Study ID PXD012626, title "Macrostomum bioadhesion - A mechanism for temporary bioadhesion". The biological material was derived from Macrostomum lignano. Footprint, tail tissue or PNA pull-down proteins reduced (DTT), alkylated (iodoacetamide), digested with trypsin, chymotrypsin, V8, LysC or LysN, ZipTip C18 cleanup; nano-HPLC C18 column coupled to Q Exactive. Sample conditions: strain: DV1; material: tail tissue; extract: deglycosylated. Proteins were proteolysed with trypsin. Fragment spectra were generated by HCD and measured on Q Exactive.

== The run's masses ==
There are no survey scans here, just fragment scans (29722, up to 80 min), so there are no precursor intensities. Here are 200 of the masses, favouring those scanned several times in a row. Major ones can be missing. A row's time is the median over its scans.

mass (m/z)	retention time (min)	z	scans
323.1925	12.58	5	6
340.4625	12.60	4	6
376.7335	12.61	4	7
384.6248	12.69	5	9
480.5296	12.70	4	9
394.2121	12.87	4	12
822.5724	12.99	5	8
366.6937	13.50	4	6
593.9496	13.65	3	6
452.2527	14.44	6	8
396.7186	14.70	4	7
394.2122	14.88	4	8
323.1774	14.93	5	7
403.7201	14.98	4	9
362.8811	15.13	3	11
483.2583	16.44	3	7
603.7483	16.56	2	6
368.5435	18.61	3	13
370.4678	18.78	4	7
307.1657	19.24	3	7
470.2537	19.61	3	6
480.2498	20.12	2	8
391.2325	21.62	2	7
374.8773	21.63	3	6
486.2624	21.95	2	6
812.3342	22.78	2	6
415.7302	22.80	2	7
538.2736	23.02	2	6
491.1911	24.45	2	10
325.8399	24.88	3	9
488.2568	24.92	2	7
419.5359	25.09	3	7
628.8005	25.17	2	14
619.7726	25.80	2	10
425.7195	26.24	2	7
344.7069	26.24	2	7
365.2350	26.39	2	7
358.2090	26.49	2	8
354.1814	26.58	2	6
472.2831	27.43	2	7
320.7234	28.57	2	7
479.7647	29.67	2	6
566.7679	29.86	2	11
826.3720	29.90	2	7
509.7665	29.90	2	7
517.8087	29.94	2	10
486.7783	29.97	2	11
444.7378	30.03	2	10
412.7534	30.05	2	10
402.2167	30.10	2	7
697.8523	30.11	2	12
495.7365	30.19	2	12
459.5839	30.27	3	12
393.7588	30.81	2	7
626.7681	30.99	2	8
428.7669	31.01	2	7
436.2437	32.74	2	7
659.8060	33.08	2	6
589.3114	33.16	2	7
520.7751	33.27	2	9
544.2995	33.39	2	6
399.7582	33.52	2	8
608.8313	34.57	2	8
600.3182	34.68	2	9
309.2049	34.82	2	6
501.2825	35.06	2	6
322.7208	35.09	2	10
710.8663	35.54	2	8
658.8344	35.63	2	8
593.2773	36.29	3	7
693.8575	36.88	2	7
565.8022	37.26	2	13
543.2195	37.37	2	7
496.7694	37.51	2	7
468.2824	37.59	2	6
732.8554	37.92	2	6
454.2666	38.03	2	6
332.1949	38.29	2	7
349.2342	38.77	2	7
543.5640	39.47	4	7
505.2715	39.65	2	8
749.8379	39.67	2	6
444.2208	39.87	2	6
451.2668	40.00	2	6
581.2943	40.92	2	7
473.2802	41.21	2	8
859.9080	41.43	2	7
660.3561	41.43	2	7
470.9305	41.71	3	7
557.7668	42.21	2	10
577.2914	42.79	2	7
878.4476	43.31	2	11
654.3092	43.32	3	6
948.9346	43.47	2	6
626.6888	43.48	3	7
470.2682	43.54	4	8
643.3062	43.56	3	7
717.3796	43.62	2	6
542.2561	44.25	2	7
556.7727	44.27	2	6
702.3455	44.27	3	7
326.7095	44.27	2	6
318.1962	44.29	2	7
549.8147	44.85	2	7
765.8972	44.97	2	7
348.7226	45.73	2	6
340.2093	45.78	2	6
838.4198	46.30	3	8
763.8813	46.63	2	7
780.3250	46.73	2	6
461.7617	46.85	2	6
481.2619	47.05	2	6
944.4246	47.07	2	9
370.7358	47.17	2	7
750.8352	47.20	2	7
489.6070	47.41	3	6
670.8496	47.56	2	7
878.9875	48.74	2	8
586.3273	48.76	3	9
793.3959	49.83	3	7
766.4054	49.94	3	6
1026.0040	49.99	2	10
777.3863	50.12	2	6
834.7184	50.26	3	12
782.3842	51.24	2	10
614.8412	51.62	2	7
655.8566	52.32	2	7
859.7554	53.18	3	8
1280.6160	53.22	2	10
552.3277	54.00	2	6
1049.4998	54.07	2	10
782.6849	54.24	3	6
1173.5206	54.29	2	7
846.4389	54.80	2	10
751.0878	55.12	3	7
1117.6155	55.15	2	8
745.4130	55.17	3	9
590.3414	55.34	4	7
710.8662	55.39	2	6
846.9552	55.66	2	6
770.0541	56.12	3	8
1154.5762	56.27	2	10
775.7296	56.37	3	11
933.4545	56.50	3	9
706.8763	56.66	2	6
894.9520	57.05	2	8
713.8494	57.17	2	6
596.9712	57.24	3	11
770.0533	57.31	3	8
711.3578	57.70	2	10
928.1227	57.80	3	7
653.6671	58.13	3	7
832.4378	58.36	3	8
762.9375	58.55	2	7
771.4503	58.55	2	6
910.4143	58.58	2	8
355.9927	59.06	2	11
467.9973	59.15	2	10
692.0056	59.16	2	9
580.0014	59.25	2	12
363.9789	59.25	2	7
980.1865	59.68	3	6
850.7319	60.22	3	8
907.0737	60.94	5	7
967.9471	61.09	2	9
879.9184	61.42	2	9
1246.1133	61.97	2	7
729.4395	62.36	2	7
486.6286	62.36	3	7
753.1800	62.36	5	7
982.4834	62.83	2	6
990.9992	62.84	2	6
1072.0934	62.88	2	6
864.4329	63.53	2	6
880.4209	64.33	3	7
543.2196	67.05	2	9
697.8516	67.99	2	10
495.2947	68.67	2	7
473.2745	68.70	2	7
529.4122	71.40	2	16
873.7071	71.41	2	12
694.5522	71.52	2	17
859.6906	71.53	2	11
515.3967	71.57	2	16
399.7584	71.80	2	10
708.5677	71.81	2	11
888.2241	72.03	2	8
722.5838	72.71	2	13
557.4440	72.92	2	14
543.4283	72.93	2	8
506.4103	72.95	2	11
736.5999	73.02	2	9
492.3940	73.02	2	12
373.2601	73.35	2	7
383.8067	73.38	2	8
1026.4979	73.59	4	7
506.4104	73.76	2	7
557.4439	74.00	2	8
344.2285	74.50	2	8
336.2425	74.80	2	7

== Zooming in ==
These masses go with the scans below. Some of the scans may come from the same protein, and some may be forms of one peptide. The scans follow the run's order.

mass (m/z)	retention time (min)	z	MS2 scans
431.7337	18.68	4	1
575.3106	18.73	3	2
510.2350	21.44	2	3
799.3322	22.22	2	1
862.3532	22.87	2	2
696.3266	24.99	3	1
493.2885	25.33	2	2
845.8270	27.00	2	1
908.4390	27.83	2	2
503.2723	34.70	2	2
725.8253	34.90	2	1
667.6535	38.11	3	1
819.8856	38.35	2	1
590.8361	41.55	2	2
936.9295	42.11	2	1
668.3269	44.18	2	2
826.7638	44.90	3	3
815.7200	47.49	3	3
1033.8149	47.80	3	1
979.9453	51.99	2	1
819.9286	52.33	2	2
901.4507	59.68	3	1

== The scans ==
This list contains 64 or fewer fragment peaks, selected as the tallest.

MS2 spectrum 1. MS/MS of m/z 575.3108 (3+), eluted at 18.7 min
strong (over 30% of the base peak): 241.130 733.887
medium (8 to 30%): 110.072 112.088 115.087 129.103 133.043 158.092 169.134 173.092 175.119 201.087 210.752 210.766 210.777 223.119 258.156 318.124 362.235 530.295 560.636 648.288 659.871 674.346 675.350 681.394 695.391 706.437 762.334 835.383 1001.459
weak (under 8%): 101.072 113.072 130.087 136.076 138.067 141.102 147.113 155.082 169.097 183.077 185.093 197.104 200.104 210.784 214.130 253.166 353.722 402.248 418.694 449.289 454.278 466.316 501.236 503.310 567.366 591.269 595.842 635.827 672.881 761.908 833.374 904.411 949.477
Explained peaks:
175.119  y1+
591.269  y5+
648.288  y6+
762.334  y7+
833.374  y8+
904.411  y9+
1001.459  y10+
501.236  y10++
635.827  y12++
733.887  y14++
258.156  b2+
454.278  b4+
567.366  b5+
362.235  b6++
595.842  b12++
659.871  b13++
695.391  b14++
158.092  y1-NH3+
318.124  y2-NH3+
241.130  b2-NH3+
706.437  b6-NH3+
353.722  b6-NH3++
402.248  b7-NH3++
141.102  PA-CO internal
169.097  PA internal
200.104  QA internal
466.316  RPVL internal
101.072  imm(Q)
112.088  imm(R-NH3)
133.043  imm(C(cam))
Candidates:
* TRPVLRPAANGGQAC[Carbamidomethyl]R	99%
Protein: SCO-spondin (BOX15_Mlig000138g1, A0A267FNX5)

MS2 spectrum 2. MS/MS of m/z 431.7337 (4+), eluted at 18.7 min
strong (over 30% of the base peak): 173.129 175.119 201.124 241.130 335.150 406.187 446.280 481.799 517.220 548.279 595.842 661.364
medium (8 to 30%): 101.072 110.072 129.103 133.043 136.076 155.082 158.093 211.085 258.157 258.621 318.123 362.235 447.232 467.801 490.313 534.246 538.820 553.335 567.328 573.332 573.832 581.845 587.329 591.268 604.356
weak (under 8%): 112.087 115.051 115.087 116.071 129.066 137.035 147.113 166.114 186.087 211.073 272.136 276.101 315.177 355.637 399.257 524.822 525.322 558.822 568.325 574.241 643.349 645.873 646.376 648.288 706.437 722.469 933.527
Same neutral mass as scan 1, in a different charge state and at about the same time. Recurring here: scan 1's b2+, b6++, b12++, y1+, y5+ and y6+.
Explained peaks:
175.119  y1+
335.150  y2+
406.187  y3+
534.246  y4+
591.268  y5+
648.288  y6+
258.157  b2+
362.235  b6++
446.280  b8++
481.799  b9++
538.820  b10++
567.328  b11++
595.842  b12++
158.093  y1-NH3+
318.123  y2-NH3+
517.220  y4-NH3+
574.241  y5-NH3+
241.130  b2-NH3+
706.437  b6-NH3+
558.822  b11-NH3++
587.329  b12-NH3++
115.051  GG internal
186.087  AN internal
101.072  imm(Q)
112.087  imm(R-NH3)
133.043  imm(C(cam))
Candidates:
* TRPVLRPAANGGQAC[Carbamidomethyl]R	99%
Protein: SCO-spondin (BOX15_Mlig000138g1, A0A267FNX5)

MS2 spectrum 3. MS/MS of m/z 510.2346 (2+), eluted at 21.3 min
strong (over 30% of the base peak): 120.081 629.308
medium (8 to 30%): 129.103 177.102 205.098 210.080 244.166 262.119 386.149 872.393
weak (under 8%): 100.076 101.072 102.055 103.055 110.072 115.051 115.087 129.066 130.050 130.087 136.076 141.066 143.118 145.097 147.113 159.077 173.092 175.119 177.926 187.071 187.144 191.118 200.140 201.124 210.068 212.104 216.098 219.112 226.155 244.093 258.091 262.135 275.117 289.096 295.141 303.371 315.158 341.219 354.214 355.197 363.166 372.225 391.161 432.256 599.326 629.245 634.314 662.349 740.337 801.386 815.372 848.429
Explained peaks:
147.113  y1+
244.166  y2+
372.225  y3+
629.308  y5+
315.158  y5++
815.372  y7+
872.393  y8+
205.098  b2+
262.119  b3+
391.161  b4+
129.103  y1-H2O+
130.087  y1-NH3+
226.155  y2-H2O+
354.214  y3-H2O+
355.197  y3-NH3+
740.337  y6-H2O+
177.102  a2+
363.166  a4+
115.051  GG internal
159.077  GE-CO internal
187.071  GE internal
244.093  GGE internal
258.091  PC[Carbamidomethyl] internal
289.096  C[Carbamidomethyl]Q internal
386.149  PC[Carbamidomethyl]Q internal
101.072  imm(Q)
102.055  imm(E)
120.081  imm(F)
Candidates:
* FGGEPC[Carbamidomethyl]QPK	99%
Protein: SCO-spondin (BOX15_Mlig000138g1, A0A267FNX5)

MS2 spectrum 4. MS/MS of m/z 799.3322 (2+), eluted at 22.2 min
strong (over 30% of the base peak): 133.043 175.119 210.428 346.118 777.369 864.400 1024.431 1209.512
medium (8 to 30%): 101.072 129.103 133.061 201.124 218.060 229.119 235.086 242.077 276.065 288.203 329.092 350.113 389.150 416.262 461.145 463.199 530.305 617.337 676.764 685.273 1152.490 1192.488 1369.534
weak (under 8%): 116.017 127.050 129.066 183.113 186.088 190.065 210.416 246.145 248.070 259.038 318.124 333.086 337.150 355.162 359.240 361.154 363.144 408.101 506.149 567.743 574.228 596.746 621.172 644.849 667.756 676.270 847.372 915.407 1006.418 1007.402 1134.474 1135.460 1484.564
Explained peaks:
175.119  y1+
288.203  y2+
359.240  y3+
416.262  y4+
530.305  y5+
617.337  y6+
777.369  y7+
864.400  y8+
1024.431  y9+
1152.490  y10+
1209.512  y11+
1369.534  y12+
685.273  y12++
1484.564  y13+
229.119  b2+
389.150  b3+
574.228  b5+
847.372  y8-NH3+
1006.418  y9-H2O+
1007.402  y9-NH3+
1134.474  y10-H2O+
1135.460  y10-NH3+
567.743  y10-H2O++
1192.488  y11-NH3+
596.746  y11-NH3++
676.270  y12-H2O++
676.764  y12-NH3++
201.124  a2+
361.154  a3+
129.066  GA internal
186.088  GQ internal
190.065  C[Carbamidomethyl]G-CO internal
218.060  C[Carbamidomethyl]G internal
248.070  C[Carbamidomethyl]S internal
276.065  DC[Carbamidomethyl] internal
333.086  DC[Carbamidomethyl]G internal
346.118  C[Carbamidomethyl]GQ internal
408.101  C[Carbamidomethyl]SC[Carbamidomethyl] internal
461.145  DC[Carbamidomethyl]GQ internal
506.149  C[Carbamidomethyl]GQC[Carbamidomethyl] internal
101.072  imm(Q)
133.043  imm(C(cam))
Candidates:
* IDC[Carbamidomethyl]GQC[Carbamidomethyl]SC[Carbamidomethyl]SNGALR	99%
Protein: SCO-spondin (BOX15_Mlig000138g1, A0A267FNX5)

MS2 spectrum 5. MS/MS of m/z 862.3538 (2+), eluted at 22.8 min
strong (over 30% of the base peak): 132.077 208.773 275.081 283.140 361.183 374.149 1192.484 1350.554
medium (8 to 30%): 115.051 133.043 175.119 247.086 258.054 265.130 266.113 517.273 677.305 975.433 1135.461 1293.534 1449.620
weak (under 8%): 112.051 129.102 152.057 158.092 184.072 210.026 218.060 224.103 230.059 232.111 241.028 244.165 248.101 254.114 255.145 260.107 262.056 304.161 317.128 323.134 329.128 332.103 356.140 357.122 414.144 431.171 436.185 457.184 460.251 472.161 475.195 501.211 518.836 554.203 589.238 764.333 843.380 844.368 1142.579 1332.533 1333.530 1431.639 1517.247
Explained peaks:
175.119  y1+
304.161  y2+
361.183  y3+
460.251  y4+
517.273  y5+
677.305  y6+
764.333  y7+
975.433  y9+
1135.461  y10+
1192.484  y11+
1293.534  y12+
1350.554  y13+
1449.620  y14+
275.081  b2+
374.149  b3+
431.171  b4+
589.238  b6+
158.092  y1-NH3+
843.380  y8-H2O+
844.368  y8-NH3+
1332.533  y13-H2O+
1333.530  y13-NH3+
258.054  b2-NH3+
356.140  b3-H2O+
357.122  b3-NH3+
414.144  b4-NH3+
247.086  a2+
218.060  GC[Carbamidomethyl] internal
232.111  C[Carbamidomethyl]V-CO internal
260.107  C[Carbamidomethyl]V internal
317.128  C[Carbamidomethyl]VG internal
332.103  GC[Carbamidomethyl]N internal
501.211  PSC[Carbamidomethyl]GV internal
133.043  imm(C(cam))
Candidates:
* NC[Carbamidomethyl]VGTGC[Carbamidomethyl]NPSC[Carbamidomethyl]GVGER	99%
Protein: SCO-spondin (BOX15_Mlig000138g1, A0A267FNX5)

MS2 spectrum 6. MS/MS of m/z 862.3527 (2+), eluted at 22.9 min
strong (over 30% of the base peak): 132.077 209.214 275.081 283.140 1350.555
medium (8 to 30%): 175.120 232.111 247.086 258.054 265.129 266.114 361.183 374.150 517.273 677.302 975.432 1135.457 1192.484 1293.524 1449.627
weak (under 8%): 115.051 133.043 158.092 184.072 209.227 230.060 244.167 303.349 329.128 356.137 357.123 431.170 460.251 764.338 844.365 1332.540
Same precursor as scan 5 and at about the same time. The peaks in common include that scan's y6+, y7+, y9+, y10+, y11+, y12+, y13+ and y14+.
Explained peaks:
175.120  y1+
361.183  y3+
460.251  y4+
517.273  y5+
677.302  y6+
764.338  y7+
975.432  y9+
1135.457  y10+
1192.484  y11+
1293.524  y12+
1350.555  y13+
1449.627  y14+
275.081  b2+
374.150  b3+
431.170  b4+
158.092  y1-NH3+
844.365  y8-NH3+
1332.540  y13-H2O+
258.054  b2-NH3+
356.137  b3-H2O+
357.123  b3-NH3+
247.086  a2+
133.043  imm(C(cam))
Candidates:
* NC[Carbamidomethyl]VGTGC[Carbamidomethyl]NPSC[Carbamidomethyl]GVGER	99%
Protein: SCO-spondin (BOX15_Mlig000138g1, A0A267FNX5)

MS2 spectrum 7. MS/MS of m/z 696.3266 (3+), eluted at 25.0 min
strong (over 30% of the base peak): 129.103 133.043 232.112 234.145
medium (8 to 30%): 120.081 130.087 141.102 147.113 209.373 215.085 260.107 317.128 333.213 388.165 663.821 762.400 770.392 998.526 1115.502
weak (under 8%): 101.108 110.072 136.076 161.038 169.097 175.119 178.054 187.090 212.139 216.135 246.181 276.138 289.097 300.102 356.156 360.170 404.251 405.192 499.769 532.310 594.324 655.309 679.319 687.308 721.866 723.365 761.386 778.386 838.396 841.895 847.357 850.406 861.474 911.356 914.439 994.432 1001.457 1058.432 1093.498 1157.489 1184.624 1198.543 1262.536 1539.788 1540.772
Explained peaks:
147.113  y1+
246.181  y2+
404.251  y4+
532.310  y5+
762.400  y7+
861.474  y8+
998.526  y9+
499.769  y9++
1184.624  y11+
721.866  y14++
1539.788  y15+
770.392  y15++
850.406  y16++
914.439  y18++
260.107  b2+
317.128  b3+
388.165  b4+
129.103  y1-H2O+
130.087  y1-NH3+
761.386  y15-H2O++
841.895  y16-NH3++
133.043  a1+
232.112  a2+
360.170  a4+
289.097  GAC[Carbamidomethyl] internal
356.156  PGSN internal
101.108  imm(K)
110.072  imm(H)
Candidates:
* C[Carbamidomethyl]VGAC[Carbamidomethyl]PGSNSVHVTEQGTVK	99%
Protein: SCO-spondin (BOX15_Mlig000138g1, A0A267FNX5)
Likely also present: KM[Oxidation]NYDENFVSK (2+), giving y2+ 234.145, b2+ 276.138, y3+ 333.213, y5+ 594.324, y6+ 723.365, y7+ 838.396, b7+ 911.356, y8+ 1001.457, b8+ 1058.432, y9+ 1115.502, b9+ 1157.489, y10+ 1262.536

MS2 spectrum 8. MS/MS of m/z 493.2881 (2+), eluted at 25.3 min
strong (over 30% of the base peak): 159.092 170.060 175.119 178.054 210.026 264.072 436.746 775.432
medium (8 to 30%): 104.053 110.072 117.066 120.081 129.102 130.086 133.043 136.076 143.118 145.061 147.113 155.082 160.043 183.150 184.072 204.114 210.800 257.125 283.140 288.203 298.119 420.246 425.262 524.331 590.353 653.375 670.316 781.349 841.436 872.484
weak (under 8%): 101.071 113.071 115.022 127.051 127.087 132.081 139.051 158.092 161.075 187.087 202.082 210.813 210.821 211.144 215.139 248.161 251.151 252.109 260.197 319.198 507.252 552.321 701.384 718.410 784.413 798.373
Explained peaks:
147.113  y1+
248.161  y2+
319.198  y3+
420.246  y4+
590.353  y6+
718.410  y7+
775.432  y8+
872.484  y9+
436.746  y9++
211.144  b2+
129.102  y1-H2O+
130.086  y1-NH3+
701.384  y7-NH3+
183.150  a2+
101.071  imm(Q)
Candidates:
* IPGQGLTATK	99%
Protein: SCO-spondin (BOX15_Mlig000138g1, A0A267FNX5)

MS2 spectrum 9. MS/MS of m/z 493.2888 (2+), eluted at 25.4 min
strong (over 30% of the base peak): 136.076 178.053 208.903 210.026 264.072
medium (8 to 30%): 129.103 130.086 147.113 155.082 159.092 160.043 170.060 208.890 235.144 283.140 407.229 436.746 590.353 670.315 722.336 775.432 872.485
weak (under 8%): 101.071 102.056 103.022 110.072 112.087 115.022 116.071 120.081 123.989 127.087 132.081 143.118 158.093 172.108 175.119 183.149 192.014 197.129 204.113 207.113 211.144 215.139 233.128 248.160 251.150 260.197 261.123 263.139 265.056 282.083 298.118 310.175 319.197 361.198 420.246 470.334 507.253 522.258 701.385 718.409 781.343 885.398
Same precursor as scan 8 and at about the same time. Shared peaks include scan 8's y2+, y3+, y4+, y6+, y7+, y8+, y9+ and y9++.
Explained peaks:
147.113  y1+
248.160  y2+
319.197  y3+
420.246  y4+
590.353  y6+
718.409  y7+
775.432  y8+
872.485  y9+
436.746  y9++
211.144  b2+
129.103  y1-H2O+
130.086  y1-NH3+
701.385  y7-NH3+
183.149  a2+
101.071  imm(Q)
Candidates:
* IPGQGLTATK	99%
Protein: SCO-spondin (BOX15_Mlig000138g1, A0A267FNX5)
Likely also present: VYAEDPYK (2+), giving b2+ 263.139, y2+ 310.175, y3+ 407.229, y4+ 522.258, y6+ 722.336, y7+ 885.398

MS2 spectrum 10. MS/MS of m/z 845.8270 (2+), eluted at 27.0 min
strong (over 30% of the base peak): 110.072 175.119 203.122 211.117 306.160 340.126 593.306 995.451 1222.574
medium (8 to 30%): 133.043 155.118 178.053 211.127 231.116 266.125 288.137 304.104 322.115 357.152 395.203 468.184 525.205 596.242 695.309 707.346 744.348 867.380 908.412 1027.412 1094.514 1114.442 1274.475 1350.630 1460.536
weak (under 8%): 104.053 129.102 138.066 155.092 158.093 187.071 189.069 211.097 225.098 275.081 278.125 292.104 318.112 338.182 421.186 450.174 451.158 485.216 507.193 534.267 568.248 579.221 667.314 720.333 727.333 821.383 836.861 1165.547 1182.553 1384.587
Explained peaks:
175.119  y1+
338.182  y2+
395.203  y3+
593.306  y5+
707.346  y6+
867.380  y7+
1027.412  y8+
1114.442  y9+
1274.475  y10+
1460.536  y12+
231.116  b2+
288.137  b3+
158.093  y1-NH3+
203.122  a2+
318.112  MGE internal
104.053  imm(M)
133.043  imm(C(cam))
Candidates:
* VMGEC[Carbamidomethyl]SC[Carbamidomethyl]C[Carbamidomethyl]NPTGYR	99%
Protein: SCO-spondin (BOX15_Mlig000138g1, A0A267FNX5)

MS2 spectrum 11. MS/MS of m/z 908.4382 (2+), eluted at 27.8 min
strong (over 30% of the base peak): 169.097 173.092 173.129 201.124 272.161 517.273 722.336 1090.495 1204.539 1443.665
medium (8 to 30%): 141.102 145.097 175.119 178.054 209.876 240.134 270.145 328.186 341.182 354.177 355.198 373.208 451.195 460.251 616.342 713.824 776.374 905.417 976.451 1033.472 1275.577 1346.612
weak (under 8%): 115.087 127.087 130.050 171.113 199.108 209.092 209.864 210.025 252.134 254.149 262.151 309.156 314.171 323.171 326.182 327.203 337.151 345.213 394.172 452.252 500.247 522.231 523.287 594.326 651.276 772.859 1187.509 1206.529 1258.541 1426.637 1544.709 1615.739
Explained peaks:
175.119  y1+
262.151  y2+
460.251  y4+
517.273  y5+
616.342  y6+
776.374  y7+
905.417  y8+
976.451  y9+
1033.472  y10+
1090.495  y11+
1204.539  y12+
1275.577  y13+
1346.612  y14+
1443.665  y15+
722.336  y15++
1544.709  y16+
772.859  y16++
1615.739  y17+
201.124  b2+
272.161  b3+
373.208  b4+
500.247  y5-NH3+
1187.509  y12-NH3+
1258.541  y13-NH3+
1426.637  y15-NH3+
713.824  y15-NH3++
254.149  b3-H2O+
355.198  b4-H2O+
452.252  b5-H2O+
523.287  b6-H2O+
594.326  b7-H2O+
173.129  a2+
345.213  a4+
141.102  PA-CO internal
145.097  AT-CO internal
169.097  PA internal
171.113  TP-CO internal
173.092  AT internal
199.108  TP internal
240.134  PAA internal
252.134  ATP-H2O internal
270.145  ATP internal
341.182  ATPA internal
354.177  PAAN internal
Candidates:
* SIATPAANGGAEC[Carbamidomethyl]VGPTSR	99%
Protein: SCO-spondin (BOX15_Mlig000138g1, A0A267FNX5)

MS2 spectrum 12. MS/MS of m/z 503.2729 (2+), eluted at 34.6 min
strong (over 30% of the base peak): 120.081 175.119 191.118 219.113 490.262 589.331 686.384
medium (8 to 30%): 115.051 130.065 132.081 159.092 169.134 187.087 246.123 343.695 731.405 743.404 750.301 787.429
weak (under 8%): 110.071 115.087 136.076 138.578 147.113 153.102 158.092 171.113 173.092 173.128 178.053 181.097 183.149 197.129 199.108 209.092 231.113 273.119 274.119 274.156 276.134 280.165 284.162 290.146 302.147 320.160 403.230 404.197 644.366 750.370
Explained peaks:
175.119  y1+
290.146  y2+
403.230  y3+
490.262  y4+
589.331  y5+
686.384  y6+
343.695  y6++
787.429  y7+
219.113  b2+
320.160  b3+
158.092  y1-NH3+
273.119  y2-NH3+
302.147  b3-H2O+
191.118  a2+
169.134  PV-CO internal
171.113  TP-CO internal
173.092  AT internal
181.097  TP-H2O internal
197.129  PV internal
199.108  TP internal
284.162  PVS internal
120.081  imm(F)
Candidates:
* FATPVSIDR	99%
Protein: SCO-spondin (BOX15_Mlig000138g1, A0A267FNX5)

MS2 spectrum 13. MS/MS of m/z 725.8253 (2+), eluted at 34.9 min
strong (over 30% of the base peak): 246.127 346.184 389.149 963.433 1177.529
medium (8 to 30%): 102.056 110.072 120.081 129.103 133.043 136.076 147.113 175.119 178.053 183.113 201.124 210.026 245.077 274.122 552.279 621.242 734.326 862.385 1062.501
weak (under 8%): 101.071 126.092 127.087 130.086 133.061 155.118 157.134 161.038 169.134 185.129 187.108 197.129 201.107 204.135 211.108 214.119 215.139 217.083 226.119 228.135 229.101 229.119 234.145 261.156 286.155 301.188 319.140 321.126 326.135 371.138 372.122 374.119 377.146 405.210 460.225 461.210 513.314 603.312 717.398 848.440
Explained peaks:
175.119  y1+
346.184  y3+
461.210  y4+
621.242  y5+
734.326  y6+
862.385  y7+
963.433  y8+
1062.501  y9+
1177.529  y10+
274.122  b2+
389.149  b3+
371.138  b3-H2O+
372.122  b3-NH3+
133.043  a1+
246.127  a2+
183.113  VT-H2O internal
201.124  VT internal
229.119  IN[Deamidated] internal
101.071  imm(Q)
Candidates:
* C[Carbamidomethyl]IN[Deamidated]VTQLC[Carbamidomethyl]DGNR	99%
Protein: SCO-spondin (BOX15_Mlig000138g1, A0A267FNX5)

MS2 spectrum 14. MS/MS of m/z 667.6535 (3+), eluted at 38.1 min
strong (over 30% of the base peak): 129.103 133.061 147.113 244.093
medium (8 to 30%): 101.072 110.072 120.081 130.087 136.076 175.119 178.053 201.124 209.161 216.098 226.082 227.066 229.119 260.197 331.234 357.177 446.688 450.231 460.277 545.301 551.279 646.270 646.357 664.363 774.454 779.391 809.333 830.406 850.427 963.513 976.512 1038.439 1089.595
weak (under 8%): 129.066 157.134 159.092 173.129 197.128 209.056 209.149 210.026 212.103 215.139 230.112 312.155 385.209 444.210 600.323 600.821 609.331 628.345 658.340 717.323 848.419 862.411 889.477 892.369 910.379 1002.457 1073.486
Explained peaks:
175.119  y1+
450.231  y4+
551.279  y5+
664.363  y6+
779.391  y7+
850.427  y8+
963.513  y9+
444.210  b4+
646.270  b6+
809.333  b7+
910.379  b8+
1038.439  b9+
646.357  y6-H2O+
312.155  b3-NH3+
892.369  b8-H2O+
446.688  b8-H2O++
717.323  b13-NH3++
101.072  imm(Q)
136.076  imm(Y)
Candidates:
* KAEDSDYTQLAN[Deamidated]LTSTSR	99%
Protein: SCO-spondin (BOX15_Mlig000138g1, A0A267FNX5)

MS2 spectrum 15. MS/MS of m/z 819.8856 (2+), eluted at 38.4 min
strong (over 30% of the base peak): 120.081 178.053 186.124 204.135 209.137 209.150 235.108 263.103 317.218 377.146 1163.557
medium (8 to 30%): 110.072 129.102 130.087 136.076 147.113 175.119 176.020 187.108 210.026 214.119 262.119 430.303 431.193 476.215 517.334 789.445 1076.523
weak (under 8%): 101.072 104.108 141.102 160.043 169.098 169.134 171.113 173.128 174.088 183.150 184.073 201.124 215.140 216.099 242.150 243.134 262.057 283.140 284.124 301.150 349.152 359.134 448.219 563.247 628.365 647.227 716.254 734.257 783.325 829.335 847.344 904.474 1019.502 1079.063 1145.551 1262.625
Explained peaks:
147.113  y1+
204.135  y2+
317.218  y3+
430.303  y4+
517.334  y5+
789.445  y8+
904.474  y9+
1019.502  y10+
1076.523  y11+
1163.557  y12+
1262.625  y13+
263.103  b2+
377.146  b3+
476.215  b4+
563.247  b5+
129.102  y1-H2O+
130.087  y1-NH3+
186.124  y2-H2O+
187.108  y2-NH3+
628.365  y6-NH3+
1145.551  y12-H2O+
359.134  b3-H2O+
235.108  a2+
349.152  a3+
448.219  a4+
171.113  IG internal
173.128  SI-CO internal
201.124  SI internal
214.119  NV internal
216.099  SQ internal
262.119  FN internal
283.140  NVS-H2O internal
301.150  NVS internal
101.072  imm(Q)
120.081  imm(F)
Candidates:
* DFNVSGDDGSQSIIGK	99%
Protein: SCO-spondin (BOX15_Mlig000138g1, A0A267FNX5)

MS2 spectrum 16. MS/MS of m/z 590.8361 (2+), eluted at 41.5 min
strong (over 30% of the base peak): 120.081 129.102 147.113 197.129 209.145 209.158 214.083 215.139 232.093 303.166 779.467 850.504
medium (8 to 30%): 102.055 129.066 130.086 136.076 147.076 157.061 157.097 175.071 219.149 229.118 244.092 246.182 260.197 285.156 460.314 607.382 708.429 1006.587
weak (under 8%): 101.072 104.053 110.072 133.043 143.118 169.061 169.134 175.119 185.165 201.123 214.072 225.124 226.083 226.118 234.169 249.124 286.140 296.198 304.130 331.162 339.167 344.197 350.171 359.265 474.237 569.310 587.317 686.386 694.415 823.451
Explained peaks:
147.113  y1+
246.182  y2+
359.265  y3+
460.314  y4+
607.382  y5+
708.429  y6+
779.467  y7+
850.504  y8+
1006.587  y10+
175.071  b2+
232.093  b3+
331.162  b4+
129.102  y1-H2O+
130.086  y1-NH3+
157.061  b2-H2O+
214.083  b3-H2O+
147.076  a2+
303.166  a4+
157.097  GV internal
197.129  TL-H2O internal
215.139  TL internal
249.124  TF internal
350.171  TFT internal
120.081  imm(F)
Candidates:
* SSGVAATFTLVK	99%
Protein: SCO-spondin (BOX15_Mlig000138g1, A0A267FNX5)

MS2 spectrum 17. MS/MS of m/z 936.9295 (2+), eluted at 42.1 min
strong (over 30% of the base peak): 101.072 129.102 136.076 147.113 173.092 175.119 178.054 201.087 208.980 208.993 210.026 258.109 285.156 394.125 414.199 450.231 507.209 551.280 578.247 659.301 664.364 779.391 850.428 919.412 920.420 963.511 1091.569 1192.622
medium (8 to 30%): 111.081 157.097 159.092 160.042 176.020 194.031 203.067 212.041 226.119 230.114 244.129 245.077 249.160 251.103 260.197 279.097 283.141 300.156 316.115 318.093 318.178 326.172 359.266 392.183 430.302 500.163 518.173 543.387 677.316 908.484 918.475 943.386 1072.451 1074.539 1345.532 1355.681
Against scan 14, this peptide measures about 128.09 Da lighter. The peaks in common include scan 14's y1+, y4+, y5+, y6+, y7+, y8+ and y9+. Moved by the same mass: scan 14's b4+ to 316.115 (b3+ here), b6+ to 518.173 (b5+ here).
Explained peaks:
175.119  y1+
450.231  y4+
551.280  y5+
664.364  y6+
779.391  y7+
850.428  y8+
963.511  y9+
1091.569  y10+
1192.622  y11+
1355.681  y12+
201.087  b2+
316.115  b3+
518.173  b5+
1074.539  y10-NH3+
500.163  b5-H2O+
173.092  a2+
300.156  LAN[Deamidated] internal
318.093  DSD internal
101.072  imm(Q)
136.076  imm(Y)
Candidates:
* AEDSDYTQLAN[Deamidated]LTSTSR	99%
Protein: SCO-spondin (BOX15_Mlig000138g1, A0A267FNX5)

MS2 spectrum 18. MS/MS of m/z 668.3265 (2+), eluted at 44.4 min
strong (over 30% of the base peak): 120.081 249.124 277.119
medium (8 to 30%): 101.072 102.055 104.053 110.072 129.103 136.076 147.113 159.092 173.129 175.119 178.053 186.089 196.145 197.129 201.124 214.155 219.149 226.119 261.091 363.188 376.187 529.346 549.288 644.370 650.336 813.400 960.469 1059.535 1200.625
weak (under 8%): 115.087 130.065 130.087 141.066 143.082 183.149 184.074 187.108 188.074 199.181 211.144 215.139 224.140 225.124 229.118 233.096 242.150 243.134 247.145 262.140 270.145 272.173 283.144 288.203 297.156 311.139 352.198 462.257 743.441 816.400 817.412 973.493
Explained peaks:
147.113  y1+
262.140  y2+
363.188  y3+
462.257  y4+
549.288  y5+
650.336  y6+
813.400  y7+
960.469  y8+
1059.535  y9+
277.119  b2+
376.187  b3+
129.103  y1-H2O+
130.087  y1-NH3+
249.124  a2+
173.129  VT-CO internal
187.108  SV internal
201.124  VT internal
219.149  VF-CO internal
229.118  EV internal
247.145  VF internal
283.144  FY-CO internal
311.139  FY internal
102.055  imm(E)
120.081  imm(F)
136.076  imm(Y)
Candidates:
* FEVFYTSVTDK	99%
Protein: SCO-spondin (BOX15_Mlig000138g1, A0A267FNX5)

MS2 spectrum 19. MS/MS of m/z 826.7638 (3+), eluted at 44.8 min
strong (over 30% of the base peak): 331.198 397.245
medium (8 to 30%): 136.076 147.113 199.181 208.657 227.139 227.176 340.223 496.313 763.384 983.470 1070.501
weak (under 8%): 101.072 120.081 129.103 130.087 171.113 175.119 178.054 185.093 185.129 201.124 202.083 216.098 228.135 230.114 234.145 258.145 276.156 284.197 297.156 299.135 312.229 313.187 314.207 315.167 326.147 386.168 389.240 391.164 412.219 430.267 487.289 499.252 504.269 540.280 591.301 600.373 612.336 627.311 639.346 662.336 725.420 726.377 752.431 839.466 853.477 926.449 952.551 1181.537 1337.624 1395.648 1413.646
Explained peaks:
147.113  y1+
276.156  y2+
389.240  y3+
504.269  y4+
591.301  y5+
662.336  y6+
763.384  y7+
926.449  y8+
983.470  y9+
1070.501  y10+
1413.646  y14+
227.176  b2+
314.207  b3+
612.336  b6+
725.420  b7+
853.477  b8+
952.551  b9+
129.103  y1-H2O+
130.087  y1-NH3+
258.145  y2-H2O+
1181.537  y11-NH3+
1395.648  y14-H2O+
199.181  a2+
216.098  GGT internal
228.135  IGG internal
297.156  SNI-H2O internal
299.135  PSN internal
315.167  SNI internal
386.168  SPSN internal
412.219  PSNI internal
540.280  PSNIQ internal
639.346  PSNIQV internal
101.072  imm(Q)
136.076  imm(Y)
Candidates:
* IISPSNIQVIGGTQSGYTASDLEK	99%
Protein: SCO-spondin (BOX15_Mlig000138g1, A0A267FNX5)

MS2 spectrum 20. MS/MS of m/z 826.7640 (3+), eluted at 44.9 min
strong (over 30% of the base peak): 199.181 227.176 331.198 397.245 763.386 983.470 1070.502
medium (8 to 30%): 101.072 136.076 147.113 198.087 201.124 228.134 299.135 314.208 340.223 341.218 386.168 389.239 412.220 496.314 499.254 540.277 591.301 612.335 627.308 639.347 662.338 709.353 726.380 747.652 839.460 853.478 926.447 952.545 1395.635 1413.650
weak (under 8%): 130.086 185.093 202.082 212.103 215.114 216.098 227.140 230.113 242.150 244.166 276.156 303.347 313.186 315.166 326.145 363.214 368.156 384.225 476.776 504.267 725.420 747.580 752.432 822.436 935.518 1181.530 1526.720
The same precursor as scan 19 and at about the same time. Shared peaks include scan 19's y4+, y5+, y6+, y7+, y8+, y9+, y10+ and y14+.
Explained peaks:
147.113  y1+
276.156  y2+
389.239  y3+
504.267  y4+
591.301  y5+
662.338  y6+
763.386  y7+
926.447  y8+
983.470  y9+
1070.502  y10+
1413.650  y14+
227.176  b2+
314.208  b3+
612.335  b6+
725.420  b7+
853.478  b8+
952.545  b9+
130.086  y1-NH3+
1181.530  y11-NH3+
1395.635  y14-H2O+
935.518  b9-NH3+
199.181  a2+
185.093  SP internal
198.087  QS-H2O internal
201.124  IS internal
202.082  SN internal
212.103  TQ-H2O internal
216.098  QS internal
228.134  NI internal
230.113  TQ internal
242.150  IQ internal
299.135  PSN internal
315.166  SNI internal
341.218  IQV internal
386.168  SPSN internal
412.220  PSNI internal
540.277  PSNIQ internal
639.347  PSNIQV internal
101.072  imm(Q)
136.076  imm(Y)
Candidates:
* IISPSNIQVIGGTQSGYTASDLEK	99%
Protein: SCO-spondin (BOX15_Mlig000138g1, A0A267FNX5)

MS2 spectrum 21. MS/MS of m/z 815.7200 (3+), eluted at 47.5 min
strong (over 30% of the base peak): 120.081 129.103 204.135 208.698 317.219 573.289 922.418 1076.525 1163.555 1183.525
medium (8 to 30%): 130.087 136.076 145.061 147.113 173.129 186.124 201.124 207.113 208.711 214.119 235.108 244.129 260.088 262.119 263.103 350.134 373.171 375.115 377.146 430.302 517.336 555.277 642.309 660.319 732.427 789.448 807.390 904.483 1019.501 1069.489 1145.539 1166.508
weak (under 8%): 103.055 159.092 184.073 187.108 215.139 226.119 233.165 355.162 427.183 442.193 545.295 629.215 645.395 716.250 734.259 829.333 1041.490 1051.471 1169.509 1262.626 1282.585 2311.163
Relative to scan 15, the neutral mass is about 806.38 Da heavier. Shared peaks include scan 15's y4+, y5+, y8+, y9+, y10+, y11+, y12+ and y13+. Moved by the same mass: that scan's b2+ to 1069.489 (b9+ here), b3+ to 1183.525 (b10+ here).
Explained peaks:
147.113  y1+
204.135  y2+
317.219  y3+
430.302  y4+
517.336  y5+
645.395  y6+
732.427  y7+
789.448  y8+
904.483  y9+
1019.501  y10+
1076.525  y11+
1163.555  y12+
1262.626  y13+
244.129  b2+
373.171  b3+
573.289  b5+
660.319  b6+
807.390  b7+
922.418  b8+
1069.489  b9+
1183.525  b10+
129.103  y1-H2O+
130.087  y1-NH3+
186.124  y2-H2O+
187.108  y2-NH3+
1145.539  y12-H2O+
226.119  b2-H2O+
355.162  b3-H2O+
442.193  b4-H2O+
555.277  b5-H2O+
642.309  b6-H2O+
1051.471  b9-H2O+
1166.508  b10-NH3+
545.295  a5+
1041.490  a9+
145.061  SG internal
173.129  SI-CO internal
201.124  SI internal
207.113  SF-CO internal
214.119  NV internal
235.108  SF internal
260.088  SGD internal
262.119  FN internal
263.103  FD internal
350.134  SFD internal
375.115  SGDD internal
377.146  DFN internal
120.081  imm(F)
Candidates:
* KDESISFDFNVSGDDGSQSIIGK	99%
Protein: SCO-spondin (BOX15_Mlig000138g1, A0A267FNX5)

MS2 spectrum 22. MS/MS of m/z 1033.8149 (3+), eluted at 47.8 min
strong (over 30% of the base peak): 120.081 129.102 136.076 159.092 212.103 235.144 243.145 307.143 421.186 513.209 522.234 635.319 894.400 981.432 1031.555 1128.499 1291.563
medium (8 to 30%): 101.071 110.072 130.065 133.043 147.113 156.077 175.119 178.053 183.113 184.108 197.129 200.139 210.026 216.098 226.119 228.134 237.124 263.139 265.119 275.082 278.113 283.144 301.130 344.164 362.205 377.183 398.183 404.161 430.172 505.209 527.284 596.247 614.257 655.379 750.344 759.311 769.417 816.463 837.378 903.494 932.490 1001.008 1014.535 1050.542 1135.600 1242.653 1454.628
Explained peaks:
147.113  y1+
307.143  y2+
421.186  y3+
522.234  y4+
635.319  y5+
750.344  y6+
837.378  y7+
894.400  y8+
981.432  y9+
1128.499  y10+
1291.563  y11+
1454.628  y12+
263.139  b2+
377.183  b3+
816.463  b7+
903.494  b8+
1031.555  b9+
1242.653  b11+
129.102  y1-H2O+
404.161  y3-NH3+
505.209  y4-NH3+
1014.535  b9-NH3+
235.144  a2+
184.108  PN-CO internal
212.103  PN internal
216.098  SQ internal
226.119  QP internal
237.124  TY-CO internal
243.145  NK internal
265.119  TY internal
275.082  NC[Carbamidomethyl] internal
278.113  YN internal
301.130  NW internal
398.183  PNW internal
513.209  PNWD internal
527.284  PTLSQ internal
614.257  PNWDT internal
101.071  imm(Q)
120.081  imm(F)
133.043  imm(C(cam))
136.076  imm(Y)
159.092  imm(W)
Candidates:
* VYNKPTLSQPNWDTYYFSGSN[Deamidated]LTNC[Carbamidomethyl]K with an M+1 precursor	90%
Protein: SCO-spondin (BOX15_Mlig000138g1, A0A267FNX5)

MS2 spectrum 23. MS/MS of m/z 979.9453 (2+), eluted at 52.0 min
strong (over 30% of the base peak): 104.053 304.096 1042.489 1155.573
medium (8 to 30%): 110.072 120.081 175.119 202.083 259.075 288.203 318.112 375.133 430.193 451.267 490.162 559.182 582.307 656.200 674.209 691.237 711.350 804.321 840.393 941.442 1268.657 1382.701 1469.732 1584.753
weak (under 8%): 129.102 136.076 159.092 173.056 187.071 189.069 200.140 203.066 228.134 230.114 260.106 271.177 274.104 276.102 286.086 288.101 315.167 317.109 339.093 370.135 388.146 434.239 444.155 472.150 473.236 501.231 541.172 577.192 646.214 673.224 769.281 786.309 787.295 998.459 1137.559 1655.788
Explained peaks:
175.119  y1+
288.203  y2+
451.267  y3+
582.307  y4+
711.350  y5+
840.393  y6+
941.442  y7+
1042.489  y8+
1155.573  y9+
1268.657  y10+
1382.701  y11+
1469.732  y12+
1584.753  y13+
1655.788  y14+
173.056  b2+
304.096  b3+
375.133  b4+
490.162  b5+
577.192  b6+
691.237  b7+
804.321  b8+
271.177  y2-NH3+
434.239  y3-NH3+
1137.559  y9-H2O+
286.086  b3-H2O+
472.150  b5-H2O+
559.182  b6-H2O+
673.224  b7-H2O+
674.209  b7-NH3+
786.309  b8-H2O+
787.295  b8-NH3+
276.102  a3+
187.071  AD internal
189.069  GM internal
200.140  NI-CO internal
202.083  SN internal
203.066  DS internal
228.134  NI internal
260.106  GMA internal
274.104  ADS internal
315.167  SNI internal
317.109  DSN internal
318.112  MAD internal
388.146  ADSN internal
430.193  DSNI internal
104.053  imm(M)
136.076  imm(Y)
Candidates:
* DGMADSNIITTEEMYIR	99%
Protein: SCO-spondin (BOX15_Mlig000138g1, A0A267FNX5)

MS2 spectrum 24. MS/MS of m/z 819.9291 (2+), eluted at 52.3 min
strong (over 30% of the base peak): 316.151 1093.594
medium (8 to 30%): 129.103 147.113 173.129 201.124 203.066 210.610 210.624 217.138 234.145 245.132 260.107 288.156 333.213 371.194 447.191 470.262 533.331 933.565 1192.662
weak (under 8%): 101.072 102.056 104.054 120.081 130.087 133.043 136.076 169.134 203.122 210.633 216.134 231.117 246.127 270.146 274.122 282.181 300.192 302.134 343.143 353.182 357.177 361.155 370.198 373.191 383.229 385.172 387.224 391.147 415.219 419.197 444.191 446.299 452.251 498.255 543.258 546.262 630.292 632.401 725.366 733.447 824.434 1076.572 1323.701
Explained peaks:
147.113  y1+
234.145  y2+
333.213  y3+
446.299  y4+
533.331  y5+
632.401  y6+
733.447  y7+
933.565  y9+
1093.594  y10+
1192.662  y11+
1323.701  y12+
203.066  b2+
316.151  b3+
447.191  b4+
546.262  b5+
129.103  y1-H2O+
130.087  y1-NH3+
216.134  y2-H2O+
1076.572  y10-NH3+
288.156  a3+
419.197  a4+
173.129  LS-CO internal
201.124  LS internal
203.122  MV-CO internal
217.138  LM-CO internal
231.117  MV internal
245.132  LM internal
246.127  C[Carbamidomethyl]L-CO internal
260.107  VC[Carbamidomethyl] internal
274.122  C[Carbamidomethyl]L internal
282.181  VSI-H2O internal
300.192  VSI internal
343.143  C[Carbamidomethyl]LS-H2O internal
361.155  C[Carbamidomethyl]LS internal
373.191  VC[Carbamidomethyl]L internal
387.224  SIVS internal
391.147  MVC[Carbamidomethyl] internal
104.054  imm(M)
133.043  imm(C(cam))
Candidates:
* SDLMVC[Carbamidomethyl]LSTVSIVSK	99%
Protein: SCO-spondin (BOX15_Mlig000138g1, A0A267FNX5)

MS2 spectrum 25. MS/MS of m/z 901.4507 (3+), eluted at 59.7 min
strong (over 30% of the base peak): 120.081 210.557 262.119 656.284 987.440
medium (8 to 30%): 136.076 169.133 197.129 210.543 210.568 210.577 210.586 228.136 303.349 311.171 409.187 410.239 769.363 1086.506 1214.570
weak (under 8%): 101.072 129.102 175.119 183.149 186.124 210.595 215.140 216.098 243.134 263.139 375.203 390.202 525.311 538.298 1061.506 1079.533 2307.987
Explained peaks:
175.119  y1+
656.284  y5+
769.363  y6+
987.440  y8+
1086.506  y9+
1214.570  y10+
262.119  b2+
409.187  b3+
1061.506  b9-NH3+
169.133  PV-CO internal
197.129  PV internal
216.098  NT internal
228.136  IN internal
311.171  PVN internal
375.203  NFI internal
410.239  PVNV internal
538.298  PVNVQ internal
101.072  imm(Q)
120.081  imm(F)
136.076  imm(Y)
Candidates:
* FNFINTNNLPVNVQVSMLGC[Carbamidomethyl]YTR with an M+1 precursor	85%
* something else	15%
Protein: SCO-spondin (BOX15_Mlig000138g1, A0A267FNX5)

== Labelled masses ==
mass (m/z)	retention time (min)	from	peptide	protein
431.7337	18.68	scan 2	TRPVLRPAANGGQAC[Carbamidomethyl]R	SCO-spondin (A0A267FNX5)
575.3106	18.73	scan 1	TRPVLRPAANGGQAC[Carbamidomethyl]R	SCO-spondin (A0A267FNX5)
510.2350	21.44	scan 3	FGGEPC[Carbamidomethyl]QPK	SCO-spondin (A0A267FNX5)
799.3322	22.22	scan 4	IDC[Carbamidomethyl]GQC[Carbamidomethyl]SC[Carbamidomethyl]SNGALR	SCO-spondin (A0A267FNX5)
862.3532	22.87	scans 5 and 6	NC[Carbamidomethyl]VGTGC[Carbamidomethyl]NPSC[Carbamidomethyl]GVGER	SCO-spondin (A0A267FNX5)
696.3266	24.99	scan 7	C[Carbamidomethyl]VGAC[Carbamidomethyl]PGSNSVHVTEQGTVK	SCO-spondin (A0A267FNX5)
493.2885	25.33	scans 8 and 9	IPGQGLTATK	SCO-spondin (A0A267FNX5)
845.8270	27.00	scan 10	VMGEC[Carbamidomethyl]SC[Carbamidomethyl]C[Carbamidomethyl]NPTGYR	SCO-spondin (A0A267FNX5)
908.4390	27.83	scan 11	SIATPAANGGAEC[Carbamidomethyl]VGPTSR	SCO-spondin (A0A267FNX5)
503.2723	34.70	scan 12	FATPVSIDR	SCO-spondin (A0A267FNX5)
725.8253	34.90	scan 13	C[Carbamidomethyl]IN[Deamidated]VTQLC[Carbamidomethyl]DGNR	SCO-spondin (A0A267FNX5)
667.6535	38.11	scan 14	KAEDSDYTQLAN[Deamidated]LTSTSR	SCO-spondin (A0A267FNX5)
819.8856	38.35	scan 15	DFNVSGDDGSQSIIGK	SCO-spondin (A0A267FNX5)
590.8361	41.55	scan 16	SSGVAATFTLVK	SCO-spondin (A0A267FNX5)
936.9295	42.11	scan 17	AEDSDYTQLAN[Deamidated]LTSTSR	SCO-spondin (A0A267FNX5)
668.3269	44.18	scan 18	FEVFYTSVTDK	SCO-spondin (A0A267FNX5)
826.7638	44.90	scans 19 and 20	IISPSNIQVIGGTQSGYTASDLEK	SCO-spondin (A0A267FNX5)
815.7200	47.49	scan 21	KDESISFDFNVSGDDGSQSIIGK	SCO-spondin (A0A267FNX5)
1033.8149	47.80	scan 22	VYNKPTLSQPNWDTYYFSGSN[Deamidated]LTNC[Carbamidomethyl]K with an M+1 precursor	SCO-spondin (A0A267FNX5)
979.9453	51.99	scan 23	DGMADSNIITTEEMYIR	SCO-spondin (A0A267FNX5)
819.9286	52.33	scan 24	SDLMVC[Carbamidomethyl]LSTVSIVSK	SCO-spondin (A0A267FNX5)
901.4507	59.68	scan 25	FNFINTNNLPVNVQVSMLGC[Carbamidomethyl]YTR with an M+1 precursor	SCO-spondin (A0A267FNX5)

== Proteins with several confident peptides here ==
- Scans 1, 2, 3, 4, 5, 6, 7, 8, 9, 10, 11, 12, 13, 14, 15, 16, 17, 18, 19, 20, 21, 22, 23, 24 and 25: 21 peptides of SCO-spondin (BOX15_Mlig000138g1, A0A267FNX5). These scans cover residues 1666-1677, 1849-1871, 1890-1901, 1936-1958, 2198-2215, 2294-2310, 2420-2429, 2590-2613, 2672-2712, 2716-2726, 4203-4216, 4258-4266, 4664-4679, 4682-4697, 4835-4853 and 5018-5060 of its 5093 residues.